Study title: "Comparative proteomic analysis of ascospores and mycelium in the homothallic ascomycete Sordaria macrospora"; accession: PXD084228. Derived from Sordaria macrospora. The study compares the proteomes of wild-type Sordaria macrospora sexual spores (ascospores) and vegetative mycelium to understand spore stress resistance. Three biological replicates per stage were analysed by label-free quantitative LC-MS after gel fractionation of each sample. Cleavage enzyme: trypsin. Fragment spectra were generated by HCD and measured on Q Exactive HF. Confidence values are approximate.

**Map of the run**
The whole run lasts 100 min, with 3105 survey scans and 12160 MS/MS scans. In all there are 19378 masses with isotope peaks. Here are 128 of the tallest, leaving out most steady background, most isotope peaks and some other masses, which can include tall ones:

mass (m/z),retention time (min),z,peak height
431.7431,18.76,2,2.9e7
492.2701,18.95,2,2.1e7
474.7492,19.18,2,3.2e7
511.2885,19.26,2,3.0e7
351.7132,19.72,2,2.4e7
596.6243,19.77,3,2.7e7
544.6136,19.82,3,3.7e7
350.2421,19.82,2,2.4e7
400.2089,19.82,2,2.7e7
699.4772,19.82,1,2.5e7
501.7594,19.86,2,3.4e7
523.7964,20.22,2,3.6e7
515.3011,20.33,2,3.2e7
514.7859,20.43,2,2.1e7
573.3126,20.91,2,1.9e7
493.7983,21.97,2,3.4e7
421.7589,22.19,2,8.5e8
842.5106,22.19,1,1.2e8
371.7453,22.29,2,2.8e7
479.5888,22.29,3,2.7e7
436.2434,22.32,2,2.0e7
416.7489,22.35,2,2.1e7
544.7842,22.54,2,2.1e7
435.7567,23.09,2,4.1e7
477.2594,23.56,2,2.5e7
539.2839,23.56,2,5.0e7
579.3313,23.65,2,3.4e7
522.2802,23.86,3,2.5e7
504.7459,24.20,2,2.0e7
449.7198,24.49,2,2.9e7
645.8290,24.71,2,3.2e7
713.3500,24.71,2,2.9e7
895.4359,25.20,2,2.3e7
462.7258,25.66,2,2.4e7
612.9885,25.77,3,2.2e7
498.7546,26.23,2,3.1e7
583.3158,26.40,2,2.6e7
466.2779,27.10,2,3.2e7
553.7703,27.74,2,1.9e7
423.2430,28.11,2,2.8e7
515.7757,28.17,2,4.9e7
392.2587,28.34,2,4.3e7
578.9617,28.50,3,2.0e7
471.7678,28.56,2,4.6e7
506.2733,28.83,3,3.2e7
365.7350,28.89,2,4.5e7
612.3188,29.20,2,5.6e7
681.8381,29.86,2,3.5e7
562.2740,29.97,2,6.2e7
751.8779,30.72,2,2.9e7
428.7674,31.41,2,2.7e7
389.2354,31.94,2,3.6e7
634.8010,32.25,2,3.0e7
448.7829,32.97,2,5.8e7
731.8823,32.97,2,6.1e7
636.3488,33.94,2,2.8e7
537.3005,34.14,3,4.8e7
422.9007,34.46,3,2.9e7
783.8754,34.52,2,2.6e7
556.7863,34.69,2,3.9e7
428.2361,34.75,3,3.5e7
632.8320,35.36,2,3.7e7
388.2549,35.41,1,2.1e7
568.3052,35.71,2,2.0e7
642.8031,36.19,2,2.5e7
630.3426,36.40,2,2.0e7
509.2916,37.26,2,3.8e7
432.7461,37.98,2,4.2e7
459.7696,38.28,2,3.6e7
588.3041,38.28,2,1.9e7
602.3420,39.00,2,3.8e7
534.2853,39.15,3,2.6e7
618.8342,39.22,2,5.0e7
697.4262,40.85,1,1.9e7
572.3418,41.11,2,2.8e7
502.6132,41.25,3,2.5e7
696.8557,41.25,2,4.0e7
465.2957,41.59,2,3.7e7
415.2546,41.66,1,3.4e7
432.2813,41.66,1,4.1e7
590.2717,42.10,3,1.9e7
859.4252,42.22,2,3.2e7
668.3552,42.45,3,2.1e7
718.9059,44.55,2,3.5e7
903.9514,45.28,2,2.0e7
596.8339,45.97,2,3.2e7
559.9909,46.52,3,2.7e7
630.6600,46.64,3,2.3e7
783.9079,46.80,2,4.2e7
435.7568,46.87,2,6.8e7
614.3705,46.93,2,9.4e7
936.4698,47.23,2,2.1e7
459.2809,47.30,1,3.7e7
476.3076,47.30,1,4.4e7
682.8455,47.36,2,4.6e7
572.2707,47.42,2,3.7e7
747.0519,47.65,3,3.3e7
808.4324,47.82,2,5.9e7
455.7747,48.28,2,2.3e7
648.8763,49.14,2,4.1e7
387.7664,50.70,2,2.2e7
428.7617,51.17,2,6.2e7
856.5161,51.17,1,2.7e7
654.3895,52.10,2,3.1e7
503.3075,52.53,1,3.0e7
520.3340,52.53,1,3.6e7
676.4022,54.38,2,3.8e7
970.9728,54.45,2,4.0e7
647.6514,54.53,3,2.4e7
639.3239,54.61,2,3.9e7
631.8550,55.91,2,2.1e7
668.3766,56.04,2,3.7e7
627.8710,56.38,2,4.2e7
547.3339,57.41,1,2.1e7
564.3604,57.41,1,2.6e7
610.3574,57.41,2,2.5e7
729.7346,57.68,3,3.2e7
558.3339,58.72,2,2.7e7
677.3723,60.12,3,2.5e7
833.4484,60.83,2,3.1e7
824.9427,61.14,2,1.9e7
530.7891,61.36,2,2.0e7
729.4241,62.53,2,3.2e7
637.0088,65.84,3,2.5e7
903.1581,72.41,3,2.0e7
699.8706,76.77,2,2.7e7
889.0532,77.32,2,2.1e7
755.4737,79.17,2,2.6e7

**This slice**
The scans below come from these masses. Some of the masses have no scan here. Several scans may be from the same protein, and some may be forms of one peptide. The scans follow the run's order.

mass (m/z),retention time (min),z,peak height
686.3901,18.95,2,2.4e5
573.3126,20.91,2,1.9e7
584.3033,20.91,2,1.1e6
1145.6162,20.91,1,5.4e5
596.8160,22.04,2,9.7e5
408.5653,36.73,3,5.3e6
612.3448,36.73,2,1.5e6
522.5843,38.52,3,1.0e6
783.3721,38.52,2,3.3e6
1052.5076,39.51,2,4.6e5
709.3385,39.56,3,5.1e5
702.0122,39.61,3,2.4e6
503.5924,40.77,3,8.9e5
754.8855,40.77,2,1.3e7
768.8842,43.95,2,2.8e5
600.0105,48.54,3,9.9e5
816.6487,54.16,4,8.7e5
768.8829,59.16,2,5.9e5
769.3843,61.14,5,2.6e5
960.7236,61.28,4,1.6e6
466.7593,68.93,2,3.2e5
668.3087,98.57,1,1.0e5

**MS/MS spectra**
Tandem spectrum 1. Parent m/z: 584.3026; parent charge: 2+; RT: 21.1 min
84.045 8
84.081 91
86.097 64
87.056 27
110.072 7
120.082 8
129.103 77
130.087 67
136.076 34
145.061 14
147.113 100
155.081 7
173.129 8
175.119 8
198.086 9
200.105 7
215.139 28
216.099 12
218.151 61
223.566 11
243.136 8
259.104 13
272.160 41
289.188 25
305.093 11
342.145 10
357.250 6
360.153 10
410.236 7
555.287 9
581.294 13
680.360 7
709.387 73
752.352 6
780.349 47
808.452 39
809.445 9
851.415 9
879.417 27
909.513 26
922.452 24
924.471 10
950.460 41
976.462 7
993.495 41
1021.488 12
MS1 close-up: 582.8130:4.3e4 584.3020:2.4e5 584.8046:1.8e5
Best hit: SGNTVGLEVAAK with a sodium ion in place of a proton (+21.982 Da); the site is not settled
Reliability: 90%
Source protein: Mitochondrial outer membrane protein porin (SMACR_05582, A0A8S8ZFN7)
What each peak is:
  147.113 y1+
  84.081 K-NH3 immonium
  129.103 y1-H2O+
  709.387 y7+
  130.087 y1-NH3+
  86.097 L/I immonium
  218.151 y2+
  780.349 b8+
  272.160 y3-NH3+
  993.495 a11+
  950.460 b10+
  808.452 y8+
  879.417 b9+
  87.056 N immonium
  909.513 y9+
  289.188 y3+
  145.061 b2+
  259.104 b3+
  1021.488 b11+
  216.099 int NT
  360.153 b4+
  342.145 b4-H2O+
  198.086 int NT-H2O
  752.352 a8+

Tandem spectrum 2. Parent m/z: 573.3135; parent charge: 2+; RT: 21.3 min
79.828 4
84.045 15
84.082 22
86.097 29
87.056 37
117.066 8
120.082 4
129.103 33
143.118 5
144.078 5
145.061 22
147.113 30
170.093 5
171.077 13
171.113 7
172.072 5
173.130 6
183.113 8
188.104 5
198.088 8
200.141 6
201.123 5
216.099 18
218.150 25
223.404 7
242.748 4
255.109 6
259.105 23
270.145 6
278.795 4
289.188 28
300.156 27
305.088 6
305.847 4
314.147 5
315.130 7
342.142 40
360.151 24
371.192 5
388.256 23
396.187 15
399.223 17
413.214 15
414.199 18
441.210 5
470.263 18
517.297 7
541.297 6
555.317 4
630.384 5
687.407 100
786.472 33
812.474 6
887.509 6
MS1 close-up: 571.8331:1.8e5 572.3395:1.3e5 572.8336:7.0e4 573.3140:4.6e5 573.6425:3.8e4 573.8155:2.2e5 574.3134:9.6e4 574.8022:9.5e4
Against scan 1, this peptide measures about 21.98 Da lighter. Recurring here: scan 1's b2+, b3+, b4+, y1+, y2+ and y3+. Moved by the same mass: scan 1's y7+ to 687.407, y8+ to 786.472.
Best hit: SGNTVGLEVAAK
Reliability: 99%
Source protein: Mitochondrial outer membrane protein porin (SMACR_05582, A0A8S8ZFN7)
What each peak is:
  687.407 y7+
  342.142 b4-H2O+
  87.056 N immonium
  786.472 y8+
  129.103 y1-H2O+
  147.113 y1+
  86.097 L/I immonium
  289.188 y3+
  300.156 int GLE
  218.150 y2+
  360.151 b4+
  259.105 b3+
  388.256 y4+
  145.061 b2+
  84.082 K-NH3 immonium
  216.099 int NT
  399.223 int VGLE
  84.045 E-H2O immonium
  198.088 int NT-H2O
  117.066 a2+
  517.297 y5+
  171.113 int GL
  200.141 y2-H2O+
  143.118 int GL-CO
  371.192 int EVAA
  441.210 b5-H2O+
  201.123 y2-NH3+
  630.384 y6+
  172.072 int GN
  144.078 int GN-CO
  188.104 int NT-CO

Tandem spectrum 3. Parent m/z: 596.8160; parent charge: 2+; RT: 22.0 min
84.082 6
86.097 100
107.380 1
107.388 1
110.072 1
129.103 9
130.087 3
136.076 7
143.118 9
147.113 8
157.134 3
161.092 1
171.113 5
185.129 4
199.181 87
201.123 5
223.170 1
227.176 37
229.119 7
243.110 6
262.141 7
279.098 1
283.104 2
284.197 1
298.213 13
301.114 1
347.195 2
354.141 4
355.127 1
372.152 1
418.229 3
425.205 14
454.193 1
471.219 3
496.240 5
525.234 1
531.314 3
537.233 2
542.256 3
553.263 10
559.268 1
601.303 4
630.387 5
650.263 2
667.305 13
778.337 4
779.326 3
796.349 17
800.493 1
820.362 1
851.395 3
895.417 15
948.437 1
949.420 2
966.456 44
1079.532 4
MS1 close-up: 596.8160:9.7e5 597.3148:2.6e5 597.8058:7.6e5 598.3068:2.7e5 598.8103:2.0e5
Best hit: IIAVENGAYDK
Reliability: 99%
Source protein: Probable electron transfer flavoprotein subunit alpha (SMACR_01843, A0A8S9A3W1)
What each peak is:
  86.097 L/I immonium
  199.181 a2+
  966.456 y9+
  227.176 b2+
  796.349 y7+
  895.417 y8+
  425.205 y3+
  298.213 b3+
  667.305 y6+
  553.263 y5+
  129.103 y1-H2O+
  143.118 int AV-CO
  147.113 y1+
  136.076 Y immonium
  229.119 int VE
  262.141 y2+
  243.110 int NGA
  84.082 K-NH3 immonium
  201.123 int VE-CO
  496.240 y4+
  171.113 int AV
  778.337 y7-H2O+
  185.129 int IA
  1079.532 y10+
  130.087 y1-NH3+
  779.326 y7-NH3+
  157.134 int IA-CO
  283.104 int ENG-H2O
  949.420 y9-NH3+
  948.437 y9-H2O+
  372.152 int ENGA
  284.197 int IAV
  301.114 int ENG
  279.098 int YD

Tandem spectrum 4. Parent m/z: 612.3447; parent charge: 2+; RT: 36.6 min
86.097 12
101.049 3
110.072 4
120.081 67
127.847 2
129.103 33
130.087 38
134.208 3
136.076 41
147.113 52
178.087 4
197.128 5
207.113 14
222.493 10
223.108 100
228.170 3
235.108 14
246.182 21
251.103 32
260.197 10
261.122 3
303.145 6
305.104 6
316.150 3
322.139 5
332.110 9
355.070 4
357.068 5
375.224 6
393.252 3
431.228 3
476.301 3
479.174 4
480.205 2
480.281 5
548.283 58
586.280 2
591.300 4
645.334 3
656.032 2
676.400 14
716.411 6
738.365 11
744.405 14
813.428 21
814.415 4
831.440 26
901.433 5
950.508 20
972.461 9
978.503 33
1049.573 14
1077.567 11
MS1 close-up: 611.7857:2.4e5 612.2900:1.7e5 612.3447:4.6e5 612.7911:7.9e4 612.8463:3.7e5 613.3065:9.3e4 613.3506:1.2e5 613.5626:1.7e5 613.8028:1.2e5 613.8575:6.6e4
Best hit: YRLDPVSFVK
Reliability: 99%
Source protein: Mitochondrial outer membrane protein porin (SMACR_05582, A0A8S8ZFN7)
What each peak is:
  120.081 F immonium
  548.283 b4+
  147.113 y1+
  136.076 Y immonium
  130.087 y1-NH3+
  129.103 y1-H2O+
  978.503 b8+
  831.440 b7+
  813.428 b7-H2O+
  246.182 y2+
  950.508 a8+
  676.400 y6+
  1049.573 a9+
  207.113 int SF-CO
  744.405 b6+
  235.108 int SF
  86.097 L/I immonium
  1077.567 b9+
  716.411 a6+
  303.145 b2-NH3+
  480.281 y4+
  197.128 int PV
  814.415 b7-NH3+
  645.334 b5+
  431.228 int PVSF
  228.170 y2-H2O+
  393.252 y3+
Likely co-fragmented peptide: SYAYFSEDLK, 2+, precursor 611.79. Ions: b2+ 251.103, y2+ 260.197, b3+ 322.139, y3+ 375.224, y5+ 591.300, y6+ 738.365, y7+ 901.433, y8+ 972.461

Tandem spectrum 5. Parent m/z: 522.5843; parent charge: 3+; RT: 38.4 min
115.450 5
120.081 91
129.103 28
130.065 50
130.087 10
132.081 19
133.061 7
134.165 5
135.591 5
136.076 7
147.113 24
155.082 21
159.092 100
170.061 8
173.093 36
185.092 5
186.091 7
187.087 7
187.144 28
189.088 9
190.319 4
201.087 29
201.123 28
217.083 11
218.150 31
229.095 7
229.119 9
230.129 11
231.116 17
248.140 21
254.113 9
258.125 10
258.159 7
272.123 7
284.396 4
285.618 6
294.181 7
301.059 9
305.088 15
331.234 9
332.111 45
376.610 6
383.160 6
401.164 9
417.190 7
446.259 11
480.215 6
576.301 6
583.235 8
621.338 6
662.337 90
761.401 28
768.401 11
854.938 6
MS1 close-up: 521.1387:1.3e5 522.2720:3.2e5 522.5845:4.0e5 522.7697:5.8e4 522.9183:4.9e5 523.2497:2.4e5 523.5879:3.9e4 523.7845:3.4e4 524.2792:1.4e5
Best hit: AESTTEWVSEDLAK
Reliability: 99%
Source protein: Probable electron transfer flavoprotein subunit alpha (SMACR_01843, A0A8S9A3W1)
What each peak is:
  159.092 W immonium
  662.337 y6+
  332.111 int SED
  173.093 a2+
  218.150 y2+
  201.087 b2+
  761.401 y7+
  129.103 y1-H2O+
  201.123 y2-NH3+
  147.113 y1+
  446.259 y4+
  217.083 int ES
  130.087 y1-NH3+
  331.234 y3+
  189.088 int ST
  229.119 int DL

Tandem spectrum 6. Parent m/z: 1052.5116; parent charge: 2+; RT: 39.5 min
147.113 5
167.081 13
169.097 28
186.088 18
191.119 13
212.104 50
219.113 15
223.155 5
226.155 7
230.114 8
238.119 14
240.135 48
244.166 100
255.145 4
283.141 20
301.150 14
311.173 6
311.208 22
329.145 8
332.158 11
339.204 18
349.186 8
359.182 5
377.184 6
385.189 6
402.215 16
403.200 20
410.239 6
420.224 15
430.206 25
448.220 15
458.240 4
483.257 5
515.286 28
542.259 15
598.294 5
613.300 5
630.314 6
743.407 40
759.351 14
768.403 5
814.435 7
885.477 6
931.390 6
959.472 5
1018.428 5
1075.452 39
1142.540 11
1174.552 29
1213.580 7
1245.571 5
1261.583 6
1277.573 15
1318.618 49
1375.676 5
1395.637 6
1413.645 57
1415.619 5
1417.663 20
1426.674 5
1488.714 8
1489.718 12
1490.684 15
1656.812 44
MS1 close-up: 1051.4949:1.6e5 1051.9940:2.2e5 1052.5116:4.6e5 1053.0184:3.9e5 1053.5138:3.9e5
Best hit: GTAFAPAAVGSGSATVEDGVDPK
Reliability: 99%
Source protein: Probable electron transfer flavoprotein subunit alpha (SMACR_01843, A0A8S9A3W1)
What each peak is:
  244.166 y2+
  212.104 b3-H2O+
  1318.618 y14+
  240.135 int APA
  1656.812 y18+
  1174.552 y12+
  515.286 y5+
  169.097 int AP
  430.206 b5-H2O+
  1417.663 y15+
  339.204 int PAAV
  420.224 a5+
  448.220 b5+
  219.113 int AF
  759.351 y7+
  301.150 int VGSG
  191.119 int AF-CO
  1489.718 y16+ iso1
  230.114 b3+
  349.186 a4+
  1488.714 y16+
  226.155 y2-H2O+
  630.314 y6+
  1261.583 y13+
  377.184 b4+
  311.173 int APAA
  959.472 y9+
  598.294 b7-H2O+
  147.113 y1+
  483.257 int PAAVGS
  768.403 b9-H2O+

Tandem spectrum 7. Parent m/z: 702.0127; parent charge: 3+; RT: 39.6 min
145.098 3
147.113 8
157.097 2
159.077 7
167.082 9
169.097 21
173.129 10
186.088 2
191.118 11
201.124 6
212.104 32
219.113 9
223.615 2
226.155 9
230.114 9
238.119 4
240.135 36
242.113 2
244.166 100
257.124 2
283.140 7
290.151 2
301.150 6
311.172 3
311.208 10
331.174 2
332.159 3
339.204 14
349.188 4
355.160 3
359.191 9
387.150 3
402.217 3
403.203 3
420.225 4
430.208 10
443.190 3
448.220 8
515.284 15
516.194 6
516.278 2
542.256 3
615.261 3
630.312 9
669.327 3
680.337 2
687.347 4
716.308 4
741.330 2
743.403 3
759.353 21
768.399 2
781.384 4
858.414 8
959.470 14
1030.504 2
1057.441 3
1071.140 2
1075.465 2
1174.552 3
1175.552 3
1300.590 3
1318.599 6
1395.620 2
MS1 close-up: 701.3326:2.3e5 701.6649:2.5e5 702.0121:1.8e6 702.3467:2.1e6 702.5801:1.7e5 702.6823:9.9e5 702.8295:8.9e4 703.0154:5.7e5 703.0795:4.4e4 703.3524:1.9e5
Same neutral mass as scan 6, at another charge and at about the same time. Recurring here: scan 6's b5+, y1+, y2+, y5+, y6+, y7+, y9+ and y12+.
Best hit: GTAFAPAAVGSGSATVEDGVDPK
Reliability: 95%
Source protein: Probable electron transfer flavoprotein subunit alpha (SMACR_01843, A0A8S9A3W1)
What each peak is:
  244.166 y2+
  240.135 int APA
  212.104 b3-H2O+
  759.353 y7+
  169.097 int AP
  515.284 y5+
  959.470 y9+
  339.204 int PAAV
  191.118 int AF-CO
  430.208 b5-H2O+
  173.129 int TV-CO
  226.155 y2-H2O+
  359.191 y3+
  230.114 b3+
  219.113 int AF
  630.312 y6+
  147.113 y1+
  858.414 y8+
  448.220 b5+
  159.077 b2+
  301.150 int VGSG
  201.124 int TV
  687.347 b8+
  420.225 a5+
  387.150 int DGVD
  1175.552 y12+ iso1
  1174.552 y12+
  311.172 int APAA
  768.399 b9-H2O+
  157.097 int VG
  290.151 int AFA
  1030.504 y10+

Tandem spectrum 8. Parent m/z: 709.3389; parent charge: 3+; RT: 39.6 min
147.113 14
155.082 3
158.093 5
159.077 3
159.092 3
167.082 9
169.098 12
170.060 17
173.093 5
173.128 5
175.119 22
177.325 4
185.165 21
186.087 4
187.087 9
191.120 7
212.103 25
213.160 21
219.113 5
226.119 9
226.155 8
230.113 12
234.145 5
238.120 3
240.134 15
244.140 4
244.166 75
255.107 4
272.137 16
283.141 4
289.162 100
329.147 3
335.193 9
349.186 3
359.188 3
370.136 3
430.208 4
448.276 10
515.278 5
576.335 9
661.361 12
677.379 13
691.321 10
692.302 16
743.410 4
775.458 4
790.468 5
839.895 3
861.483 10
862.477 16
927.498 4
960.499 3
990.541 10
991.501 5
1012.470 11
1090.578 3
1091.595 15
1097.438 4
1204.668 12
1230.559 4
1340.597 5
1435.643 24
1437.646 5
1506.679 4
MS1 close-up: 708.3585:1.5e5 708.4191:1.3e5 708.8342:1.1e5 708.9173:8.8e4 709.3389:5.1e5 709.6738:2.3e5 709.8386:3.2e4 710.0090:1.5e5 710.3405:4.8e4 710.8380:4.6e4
Best hit: GTAFAPAAVGSGSATVEDGVDPK, carrying a sodium ion in place of a proton (+21.982 Da) at an undetermined site
Reliability: 40%
Other contenders: none of these (60%)
Source protein: Probable electron transfer flavoprotein subunit alpha (SMACR_01843, A0A8S9A3W1), if the peptide is right
What each peak is:
  244.166 y2+
  212.103 b3-H2O+
  240.134 int APA
  147.113 y1+
  230.113 b3+
  226.155 y2-H2O+
  515.278 y5+
  1340.597 y14+
  430.208 b5-H2O+
  159.077 b2+
  359.188 y3+
  839.895 y18++

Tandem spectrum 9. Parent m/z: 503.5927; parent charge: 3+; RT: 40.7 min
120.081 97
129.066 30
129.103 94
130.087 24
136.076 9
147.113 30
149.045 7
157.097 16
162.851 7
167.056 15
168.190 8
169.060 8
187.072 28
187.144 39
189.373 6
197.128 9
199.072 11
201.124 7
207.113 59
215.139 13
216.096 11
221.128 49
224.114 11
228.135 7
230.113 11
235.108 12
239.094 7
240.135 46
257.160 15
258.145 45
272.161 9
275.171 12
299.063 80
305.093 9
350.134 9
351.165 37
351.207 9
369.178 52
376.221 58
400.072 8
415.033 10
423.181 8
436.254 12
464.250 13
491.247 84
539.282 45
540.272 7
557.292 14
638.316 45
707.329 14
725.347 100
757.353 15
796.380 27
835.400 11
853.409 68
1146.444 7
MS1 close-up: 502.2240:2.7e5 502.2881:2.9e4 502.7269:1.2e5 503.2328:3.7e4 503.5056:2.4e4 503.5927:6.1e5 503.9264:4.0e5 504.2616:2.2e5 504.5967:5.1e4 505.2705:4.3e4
Best hit: EGVTLGVGASFDTQK
Reliability: 99%
Source protein: Mitochondrial outer membrane protein porin (SMACR_05582, A0A8S8ZFN7)
What each peak is:
  725.347 y6+
  120.081 F immonium
  129.103 y1-H2O+
  491.247 y4+
  853.409 y8+
  207.113 int SF-CO
  376.221 y3+
  369.178 b4-H2O+
  638.316 y5+
  258.145 a3+
  539.282 b6-H2O+
  187.144 int TL-CO
  129.066 int GA
  147.113 y1+
  187.072 b2+
  796.380 y7+
  130.087 y1-NH3+
  157.097 int GV
  257.160 y2-H2O+
  557.292 b6+
  707.329 y6-H2O+
  215.139 int TL
  235.108 int SF
  275.171 y2+
  216.096 int GAS
  230.113 int TQ
  835.400 y8-H2O+
  350.134 int SFD
  197.128 int TL-H2O
  272.161 int TLG
  169.060 b2-H2O+
  201.124 int VT
  228.135 int VGA

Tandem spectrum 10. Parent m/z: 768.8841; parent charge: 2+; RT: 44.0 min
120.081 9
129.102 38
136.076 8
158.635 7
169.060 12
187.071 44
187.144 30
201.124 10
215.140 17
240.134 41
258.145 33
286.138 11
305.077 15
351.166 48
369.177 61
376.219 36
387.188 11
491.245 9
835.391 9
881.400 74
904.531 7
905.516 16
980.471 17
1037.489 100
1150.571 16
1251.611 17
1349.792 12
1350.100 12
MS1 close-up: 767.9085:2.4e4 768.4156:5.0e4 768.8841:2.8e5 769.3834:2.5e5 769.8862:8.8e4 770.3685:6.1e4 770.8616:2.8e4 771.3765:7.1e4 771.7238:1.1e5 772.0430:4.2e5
Compared with scan 9, this peptide measures about 28.00 Da heavier. Shared peaks include scan 9's b2+, y3+ and y4+. Shifted by that mass: that scan's y8+ to 881.400.
Best hit: EGVTLGVGAS(+27.99)FDTQK
Reliability: 85%
Other contenders: none of these (15%)
Source protein: Mitochondrial outer membrane protein porin (SMACR_05582, A0A8S8ZFN7)
What each peak is:
  1037.489 y10+
  881.400 y8+
  369.177 b4-H2O+
  187.071 b2+
  129.102 y1-H2O+
  376.219 y3+
  258.145 a3+
  187.144 int TL-CO
  980.471 y9+
  215.140 int TL
  1251.611 y12+
  1150.571 y11+
  169.060 b2-H2O+
  387.188 b4+
  286.138 b3+
  201.124 int VT
  491.245 y4+
  120.081 F immonium

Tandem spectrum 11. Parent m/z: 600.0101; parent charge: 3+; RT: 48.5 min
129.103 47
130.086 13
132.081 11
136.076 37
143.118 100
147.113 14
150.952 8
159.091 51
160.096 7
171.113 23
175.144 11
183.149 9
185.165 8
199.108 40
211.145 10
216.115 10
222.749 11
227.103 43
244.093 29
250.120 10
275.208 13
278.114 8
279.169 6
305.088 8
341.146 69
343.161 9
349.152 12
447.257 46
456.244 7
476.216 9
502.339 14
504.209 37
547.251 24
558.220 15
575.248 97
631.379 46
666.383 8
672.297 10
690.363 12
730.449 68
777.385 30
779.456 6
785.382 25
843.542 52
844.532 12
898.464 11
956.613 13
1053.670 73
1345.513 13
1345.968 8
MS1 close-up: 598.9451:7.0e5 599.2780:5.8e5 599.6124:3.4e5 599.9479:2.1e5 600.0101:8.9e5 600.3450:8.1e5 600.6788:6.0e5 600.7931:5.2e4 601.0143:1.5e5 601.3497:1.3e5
Best hit: GLPENYAPLLVENIKK
Reliability: 99%
Source protein: Probable electron transfer flavoprotein subunit alpha (SMACR_01843, A0A8S9A3W1)
What each peak is:
  143.118 a2+
  575.248 int PENYA
  1053.670 y9+
  341.146 int PEN
  730.449 y6+
  843.542 y7+
  129.103 y1-H2O+
  631.379 y5+
  136.076 Y immonium
  504.209 int PENY
  171.113 b2+
  147.113 y1+
  502.339 y4+
  956.613 y8+
  275.208 y2+
  130.086 y1-NH3+
  349.152 int NYA
  672.297 int PENYAP
  343.161 int VEN
  666.383 int PLLVEN
  456.244 int LVEN

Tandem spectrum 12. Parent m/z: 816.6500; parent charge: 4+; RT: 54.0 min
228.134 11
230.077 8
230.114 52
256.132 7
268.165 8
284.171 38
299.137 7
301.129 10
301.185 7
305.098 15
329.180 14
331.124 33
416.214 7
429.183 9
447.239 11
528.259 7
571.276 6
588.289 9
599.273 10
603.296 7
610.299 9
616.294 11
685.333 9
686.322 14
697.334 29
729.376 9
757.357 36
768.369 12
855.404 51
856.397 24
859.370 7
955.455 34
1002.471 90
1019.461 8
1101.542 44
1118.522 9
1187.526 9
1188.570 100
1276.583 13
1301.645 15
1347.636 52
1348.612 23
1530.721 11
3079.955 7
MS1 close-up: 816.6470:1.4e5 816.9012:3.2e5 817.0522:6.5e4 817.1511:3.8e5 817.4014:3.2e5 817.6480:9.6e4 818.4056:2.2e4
Best hit: SAAVGYHAPTYSAAITATDNLSVFSASYYHK
Reliability: 99%
Source protein: Mitochondrial outer membrane protein porin (SMACR_05582, A0A8S8ZFN7)
What each peak is:
  1188.570 y10+
  1002.471 y8+
  230.114 b3+
  1347.636 b14+
  855.404 y7+
  1101.542 y9+
  284.171 y2+
  757.357 b8+
  955.455 b10+
  331.124 int TDN
  697.334 y5+
  1301.645 y11+
  329.180 b4+
  686.322 b7+
  1276.583 b13+
  768.369 y6+
  1530.721 y13+
  228.134 int NL
  447.239 y3+
  301.129 int YH
  610.299 y4+
  1118.522 b11+
  1187.526 b12-H2O+
  230.077 int DN
  301.185 a4+

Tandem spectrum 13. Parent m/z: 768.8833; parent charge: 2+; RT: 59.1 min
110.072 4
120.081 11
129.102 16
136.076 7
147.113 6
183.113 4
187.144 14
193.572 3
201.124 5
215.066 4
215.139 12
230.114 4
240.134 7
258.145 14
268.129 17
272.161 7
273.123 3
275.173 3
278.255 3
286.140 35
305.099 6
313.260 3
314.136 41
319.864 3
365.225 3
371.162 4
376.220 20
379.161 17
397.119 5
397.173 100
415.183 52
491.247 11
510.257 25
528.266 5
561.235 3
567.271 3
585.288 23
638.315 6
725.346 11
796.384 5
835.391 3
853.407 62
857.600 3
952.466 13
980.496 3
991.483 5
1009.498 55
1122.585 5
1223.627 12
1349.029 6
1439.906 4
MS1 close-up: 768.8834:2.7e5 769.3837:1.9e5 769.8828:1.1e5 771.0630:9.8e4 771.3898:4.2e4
Compared with scan 9, the neutral mass is about 28.00 Da heavier. Shared peaks include scan 9's y1+, y2+, y3+, y4+, y5+, y6+, y7+ and y8+. Shifted by that mass: that scan's b2+ to 215.066, b6+ to 585.288.
Best hit: (+27.99)-EGVTLGVGASFDTQK
Reliability: 90%
Source protein: Mitochondrial outer membrane protein porin (SMACR_05582, A0A8S8ZFN7)
What each peak is:
  397.173 b4-H2O+
  853.407 y8+
  1009.498 y10+
  415.183 b4+
  314.136 b3+
  286.140 a3+
  510.257 b5-H2O+
  585.288 b6+
  376.220 y3+
  129.102 y1-H2O+
  187.144 int TL-CO
  258.145 y2-NH3+
  952.466 y9+
  215.139 int TL
  1223.627 y12+
  725.346 y6+
  491.247 y4+
  120.081 F immonium
  272.161 int TLG
  147.113 y1+
  638.315 y5+
  796.384 y7+
  528.266 b5+
  201.124 int VT
  991.483 y10-H2O+
  1122.585 y11+
  183.113 int VT-H2O
  230.114 int TQ
  215.066 b2+
  275.173 y2+
  835.391 y8-H2O+

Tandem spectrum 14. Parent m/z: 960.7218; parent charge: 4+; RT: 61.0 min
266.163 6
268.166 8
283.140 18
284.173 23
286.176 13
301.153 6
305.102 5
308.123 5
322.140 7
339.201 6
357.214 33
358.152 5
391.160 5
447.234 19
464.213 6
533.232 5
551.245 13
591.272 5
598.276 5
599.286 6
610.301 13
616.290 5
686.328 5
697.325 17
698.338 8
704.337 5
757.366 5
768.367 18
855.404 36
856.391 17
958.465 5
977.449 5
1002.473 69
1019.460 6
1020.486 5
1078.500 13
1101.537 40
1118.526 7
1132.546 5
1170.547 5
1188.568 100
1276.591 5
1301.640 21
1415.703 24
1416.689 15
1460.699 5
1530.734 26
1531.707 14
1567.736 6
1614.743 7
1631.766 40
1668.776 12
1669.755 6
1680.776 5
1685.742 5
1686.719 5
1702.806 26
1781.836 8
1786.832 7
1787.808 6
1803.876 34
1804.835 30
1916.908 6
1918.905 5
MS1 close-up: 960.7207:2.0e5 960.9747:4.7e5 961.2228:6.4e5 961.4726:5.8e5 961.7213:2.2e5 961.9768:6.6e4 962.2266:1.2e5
Compared with scan 12, the neutral mass is about 576.29 Da heavier. Recurring here: scan 12's y5+, y6+, y7+, y8+, y9+, y10+, y11+ and y13+.
Best hit: AAITGYSAAVGYHAPTYSAAITATDNLSVFSASYYHK
Reliability: 99%
Source protein: Mitochondrial outer membrane protein porin (SMACR_05582, A0A8S8ZFN7)
What each peak is:
  1188.568 y10+
  1002.473 y8+
  1101.537 y9+
  1631.766 y14+
  855.404 y7+
  1803.876 y16+
  357.214 b4+
  1702.806 y15+
  1530.734 y13+
  1415.703 y12+
  284.173 y2+
  1301.640 y11+
  447.234 y3+
  768.367 y6+
  697.325 y5+
  286.176 int AIT
  610.301 y4+
  268.166 int AIT-H2O
  1781.836 b18+
  322.140 int TGY
  1614.743 y14-NH3+
  1786.832 y16-NH3+
  266.163 y2-H2O+
  1916.908 y17+
  339.201 b4-H2O+
  757.366 b16-H2O++
  308.123 int GYS
  358.152 int GYH
  1170.547 y10-H2O+

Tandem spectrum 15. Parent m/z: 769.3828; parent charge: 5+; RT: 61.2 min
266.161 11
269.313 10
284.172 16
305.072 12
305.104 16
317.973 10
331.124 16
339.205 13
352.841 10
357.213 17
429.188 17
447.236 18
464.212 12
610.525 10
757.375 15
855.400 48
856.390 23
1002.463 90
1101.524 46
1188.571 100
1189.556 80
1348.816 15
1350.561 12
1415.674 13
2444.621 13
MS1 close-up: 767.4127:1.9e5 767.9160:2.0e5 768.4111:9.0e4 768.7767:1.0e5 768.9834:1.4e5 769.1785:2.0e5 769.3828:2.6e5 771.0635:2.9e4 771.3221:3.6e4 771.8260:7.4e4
Best hit: AAITGYSAAVGYHAPTYSAAITATDNLSVFSASYYHK as its M+3 isotope
Reliability: 60%
Other contenders: none of these (40%)
Source protein: Mitochondrial outer membrane protein porin (SMACR_05582, A0A8S8ZFN7), if the peptide is right
What each peak is:
  1188.571 y10+
  1002.463 y8+
  855.400 y7+
  1101.524 y9+
  447.236 y3+
  429.188 int GYHA
  357.213 b4+
  284.172 y2+
  331.124 int TDN
  757.375 b16-H2O++
  339.205 b4-H2O+
  266.161 y2-H2O+

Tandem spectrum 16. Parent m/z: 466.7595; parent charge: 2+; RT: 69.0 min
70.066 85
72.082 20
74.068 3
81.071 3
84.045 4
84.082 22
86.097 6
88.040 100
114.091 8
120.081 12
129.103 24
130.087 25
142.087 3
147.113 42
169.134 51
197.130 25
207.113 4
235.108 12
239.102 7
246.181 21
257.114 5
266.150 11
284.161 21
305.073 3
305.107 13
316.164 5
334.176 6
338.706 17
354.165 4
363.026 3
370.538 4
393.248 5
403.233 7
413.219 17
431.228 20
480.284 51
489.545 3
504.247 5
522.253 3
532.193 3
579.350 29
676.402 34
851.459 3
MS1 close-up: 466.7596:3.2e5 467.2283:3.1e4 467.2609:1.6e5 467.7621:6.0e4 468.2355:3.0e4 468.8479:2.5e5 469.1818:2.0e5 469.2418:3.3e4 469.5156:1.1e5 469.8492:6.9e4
Against scan 4, this peptide measures about 291.17 Da lighter. Shared peaks include that scan's y1+, y2+, y3+, y4+ and y6+. Moved by the same mass: scan 4's b4+ to 257.114 (b2+ here), b5+ to 354.165 (b3+ here).
Best hit: (+27.99)-LDPVSFVK
Reliability: 85%
Other contenders: none of these (15%)
Source protein: Mitochondrial outer membrane protein porin (SMACR_05582, A0A8S8ZFN7)
What each peak is:
  88.040 D immonium
  70.066 P immonium
  480.284 y4+
  169.134 int PV-CO
  147.113 y1+
  676.402 y6+
  579.350 y5+
  130.087 y1-NH3+
  197.130 int PV
  129.103 y1-H2O+
  84.082 K-NH3 immonium
  246.181 y2+
  284.161 int PVS
  72.082 V immonium
  431.228 int PVSF
  338.706 y6++
  235.108 int SF
  120.081 F immonium
  266.150 int PVS-H2O
  114.091 a1+
  239.102 b2-H2O+
  86.097 L/I immonium
  334.176 int VSF
  393.248 y3+
  316.164 int VSF-H2O
  257.114 b2+
  207.113 int SF-CO
  354.165 b3+
  522.253 b5-H2O+
  142.087 b1+

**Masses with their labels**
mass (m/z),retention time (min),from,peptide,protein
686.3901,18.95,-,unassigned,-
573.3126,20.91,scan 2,SGNTVGLEVAAK,Mitochondrial outer membrane protein porin (A0A8S8ZFN7)
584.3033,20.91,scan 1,SGNTVGLEVAAK + a sodium ion in place of a proton (+21.982 Da) (site open),Mitochondrial outer membrane protein porin (A0A8S8ZFN7)
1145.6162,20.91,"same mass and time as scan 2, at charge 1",SGNTVGLEVAAK,Mitochondrial outer membrane protein porin (A0A8S8ZFN7)
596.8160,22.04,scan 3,IIAVENGAYDK,Probable electron transfer flavoprotein subunit alpha (A0A8S9A3W1)
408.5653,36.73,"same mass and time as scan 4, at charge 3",YRLDPVSFVK,Mitochondrial outer membrane protein porin (A0A8S8ZFN7)
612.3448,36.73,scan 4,YRLDPVSFVK,Mitochondrial outer membrane protein porin (A0A8S8ZFN7)
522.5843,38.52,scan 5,AESTTEWVSEDLAK,Probable electron transfer flavoprotein subunit alpha (A0A8S9A3W1)
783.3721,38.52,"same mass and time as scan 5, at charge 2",AESTTEWVSEDLAK,Probable electron transfer flavoprotein subunit alpha (A0A8S9A3W1)
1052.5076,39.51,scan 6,GTAFAPAAVGSGSATVEDGVDPK,Probable electron transfer flavoprotein subunit alpha (A0A8S9A3W1)
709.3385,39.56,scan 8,GTAFAPAAVGSGSATVEDGVDPK with a sodium ion in place of a proton (+21.982 Da) (unlocalised) (only a guess),"Probable electron transfer flavoprotein subunit alpha (A0A8S9A3W1), if the peptide is right"
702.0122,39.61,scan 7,GTAFAPAAVGSGSATVEDGVDPK,Probable electron transfer flavoprotein subunit alpha (A0A8S9A3W1)
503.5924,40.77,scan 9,EGVTLGVGASFDTQK,Mitochondrial outer membrane protein porin (A0A8S8ZFN7)
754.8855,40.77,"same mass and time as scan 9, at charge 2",EGVTLGVGASFDTQK,Mitochondrial outer membrane protein porin (A0A8S8ZFN7)
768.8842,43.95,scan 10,EGVTLGVGAS(+27.99)FDTQK,Mitochondrial outer membrane protein porin (A0A8S8ZFN7)
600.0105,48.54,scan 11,GLPENYAPLLVENIKK,Probable electron transfer flavoprotein subunit alpha (A0A8S9A3W1)
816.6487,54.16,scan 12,SAAVGYHAPTYSAAITATDNLSVFSASYYHK,Mitochondrial outer membrane protein porin (A0A8S8ZFN7)
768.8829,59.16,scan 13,(+27.99)-EGVTLGVGASFDTQK,Mitochondrial outer membrane protein porin (A0A8S8ZFN7)
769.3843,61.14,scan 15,AAITGYSAAVGYHAPTYSAAITATDNLSVFSASYYHK as its M+3 isotope (uncertain),"Mitochondrial outer membrane protein porin (A0A8S8ZFN7), if the peptide is right"
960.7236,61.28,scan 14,AAITGYSAAVGYHAPTYSAAITATDNLSVFSASYYHK,Mitochondrial outer membrane protein porin (A0A8S8ZFN7)
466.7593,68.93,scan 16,(+27.99)-LDPVSFVK,Mitochondrial outer membrane protein porin (A0A8S8ZFN7)
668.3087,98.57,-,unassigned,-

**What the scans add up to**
- Scans 1, 2, 4, 9, 10, 12, 13, 14 and 16: 6 peptides of Mitochondrial outer membrane protein porin (SMACR_05582, A0A8S8ZFN7). These scans cover residues 160-196, 213-234 and 253-267 of its 283 residues. Scan 15 may belong here too.
- Scans 3, 5, 6, 7 and 11: 4 peptides of Probable electron transfer flavoprotein subunit alpha (SMACR_01843, A0A8S9A3W1). These scans cover residues 91-117 and 185-221 of its 349 residues. Scan 8 may belong here too.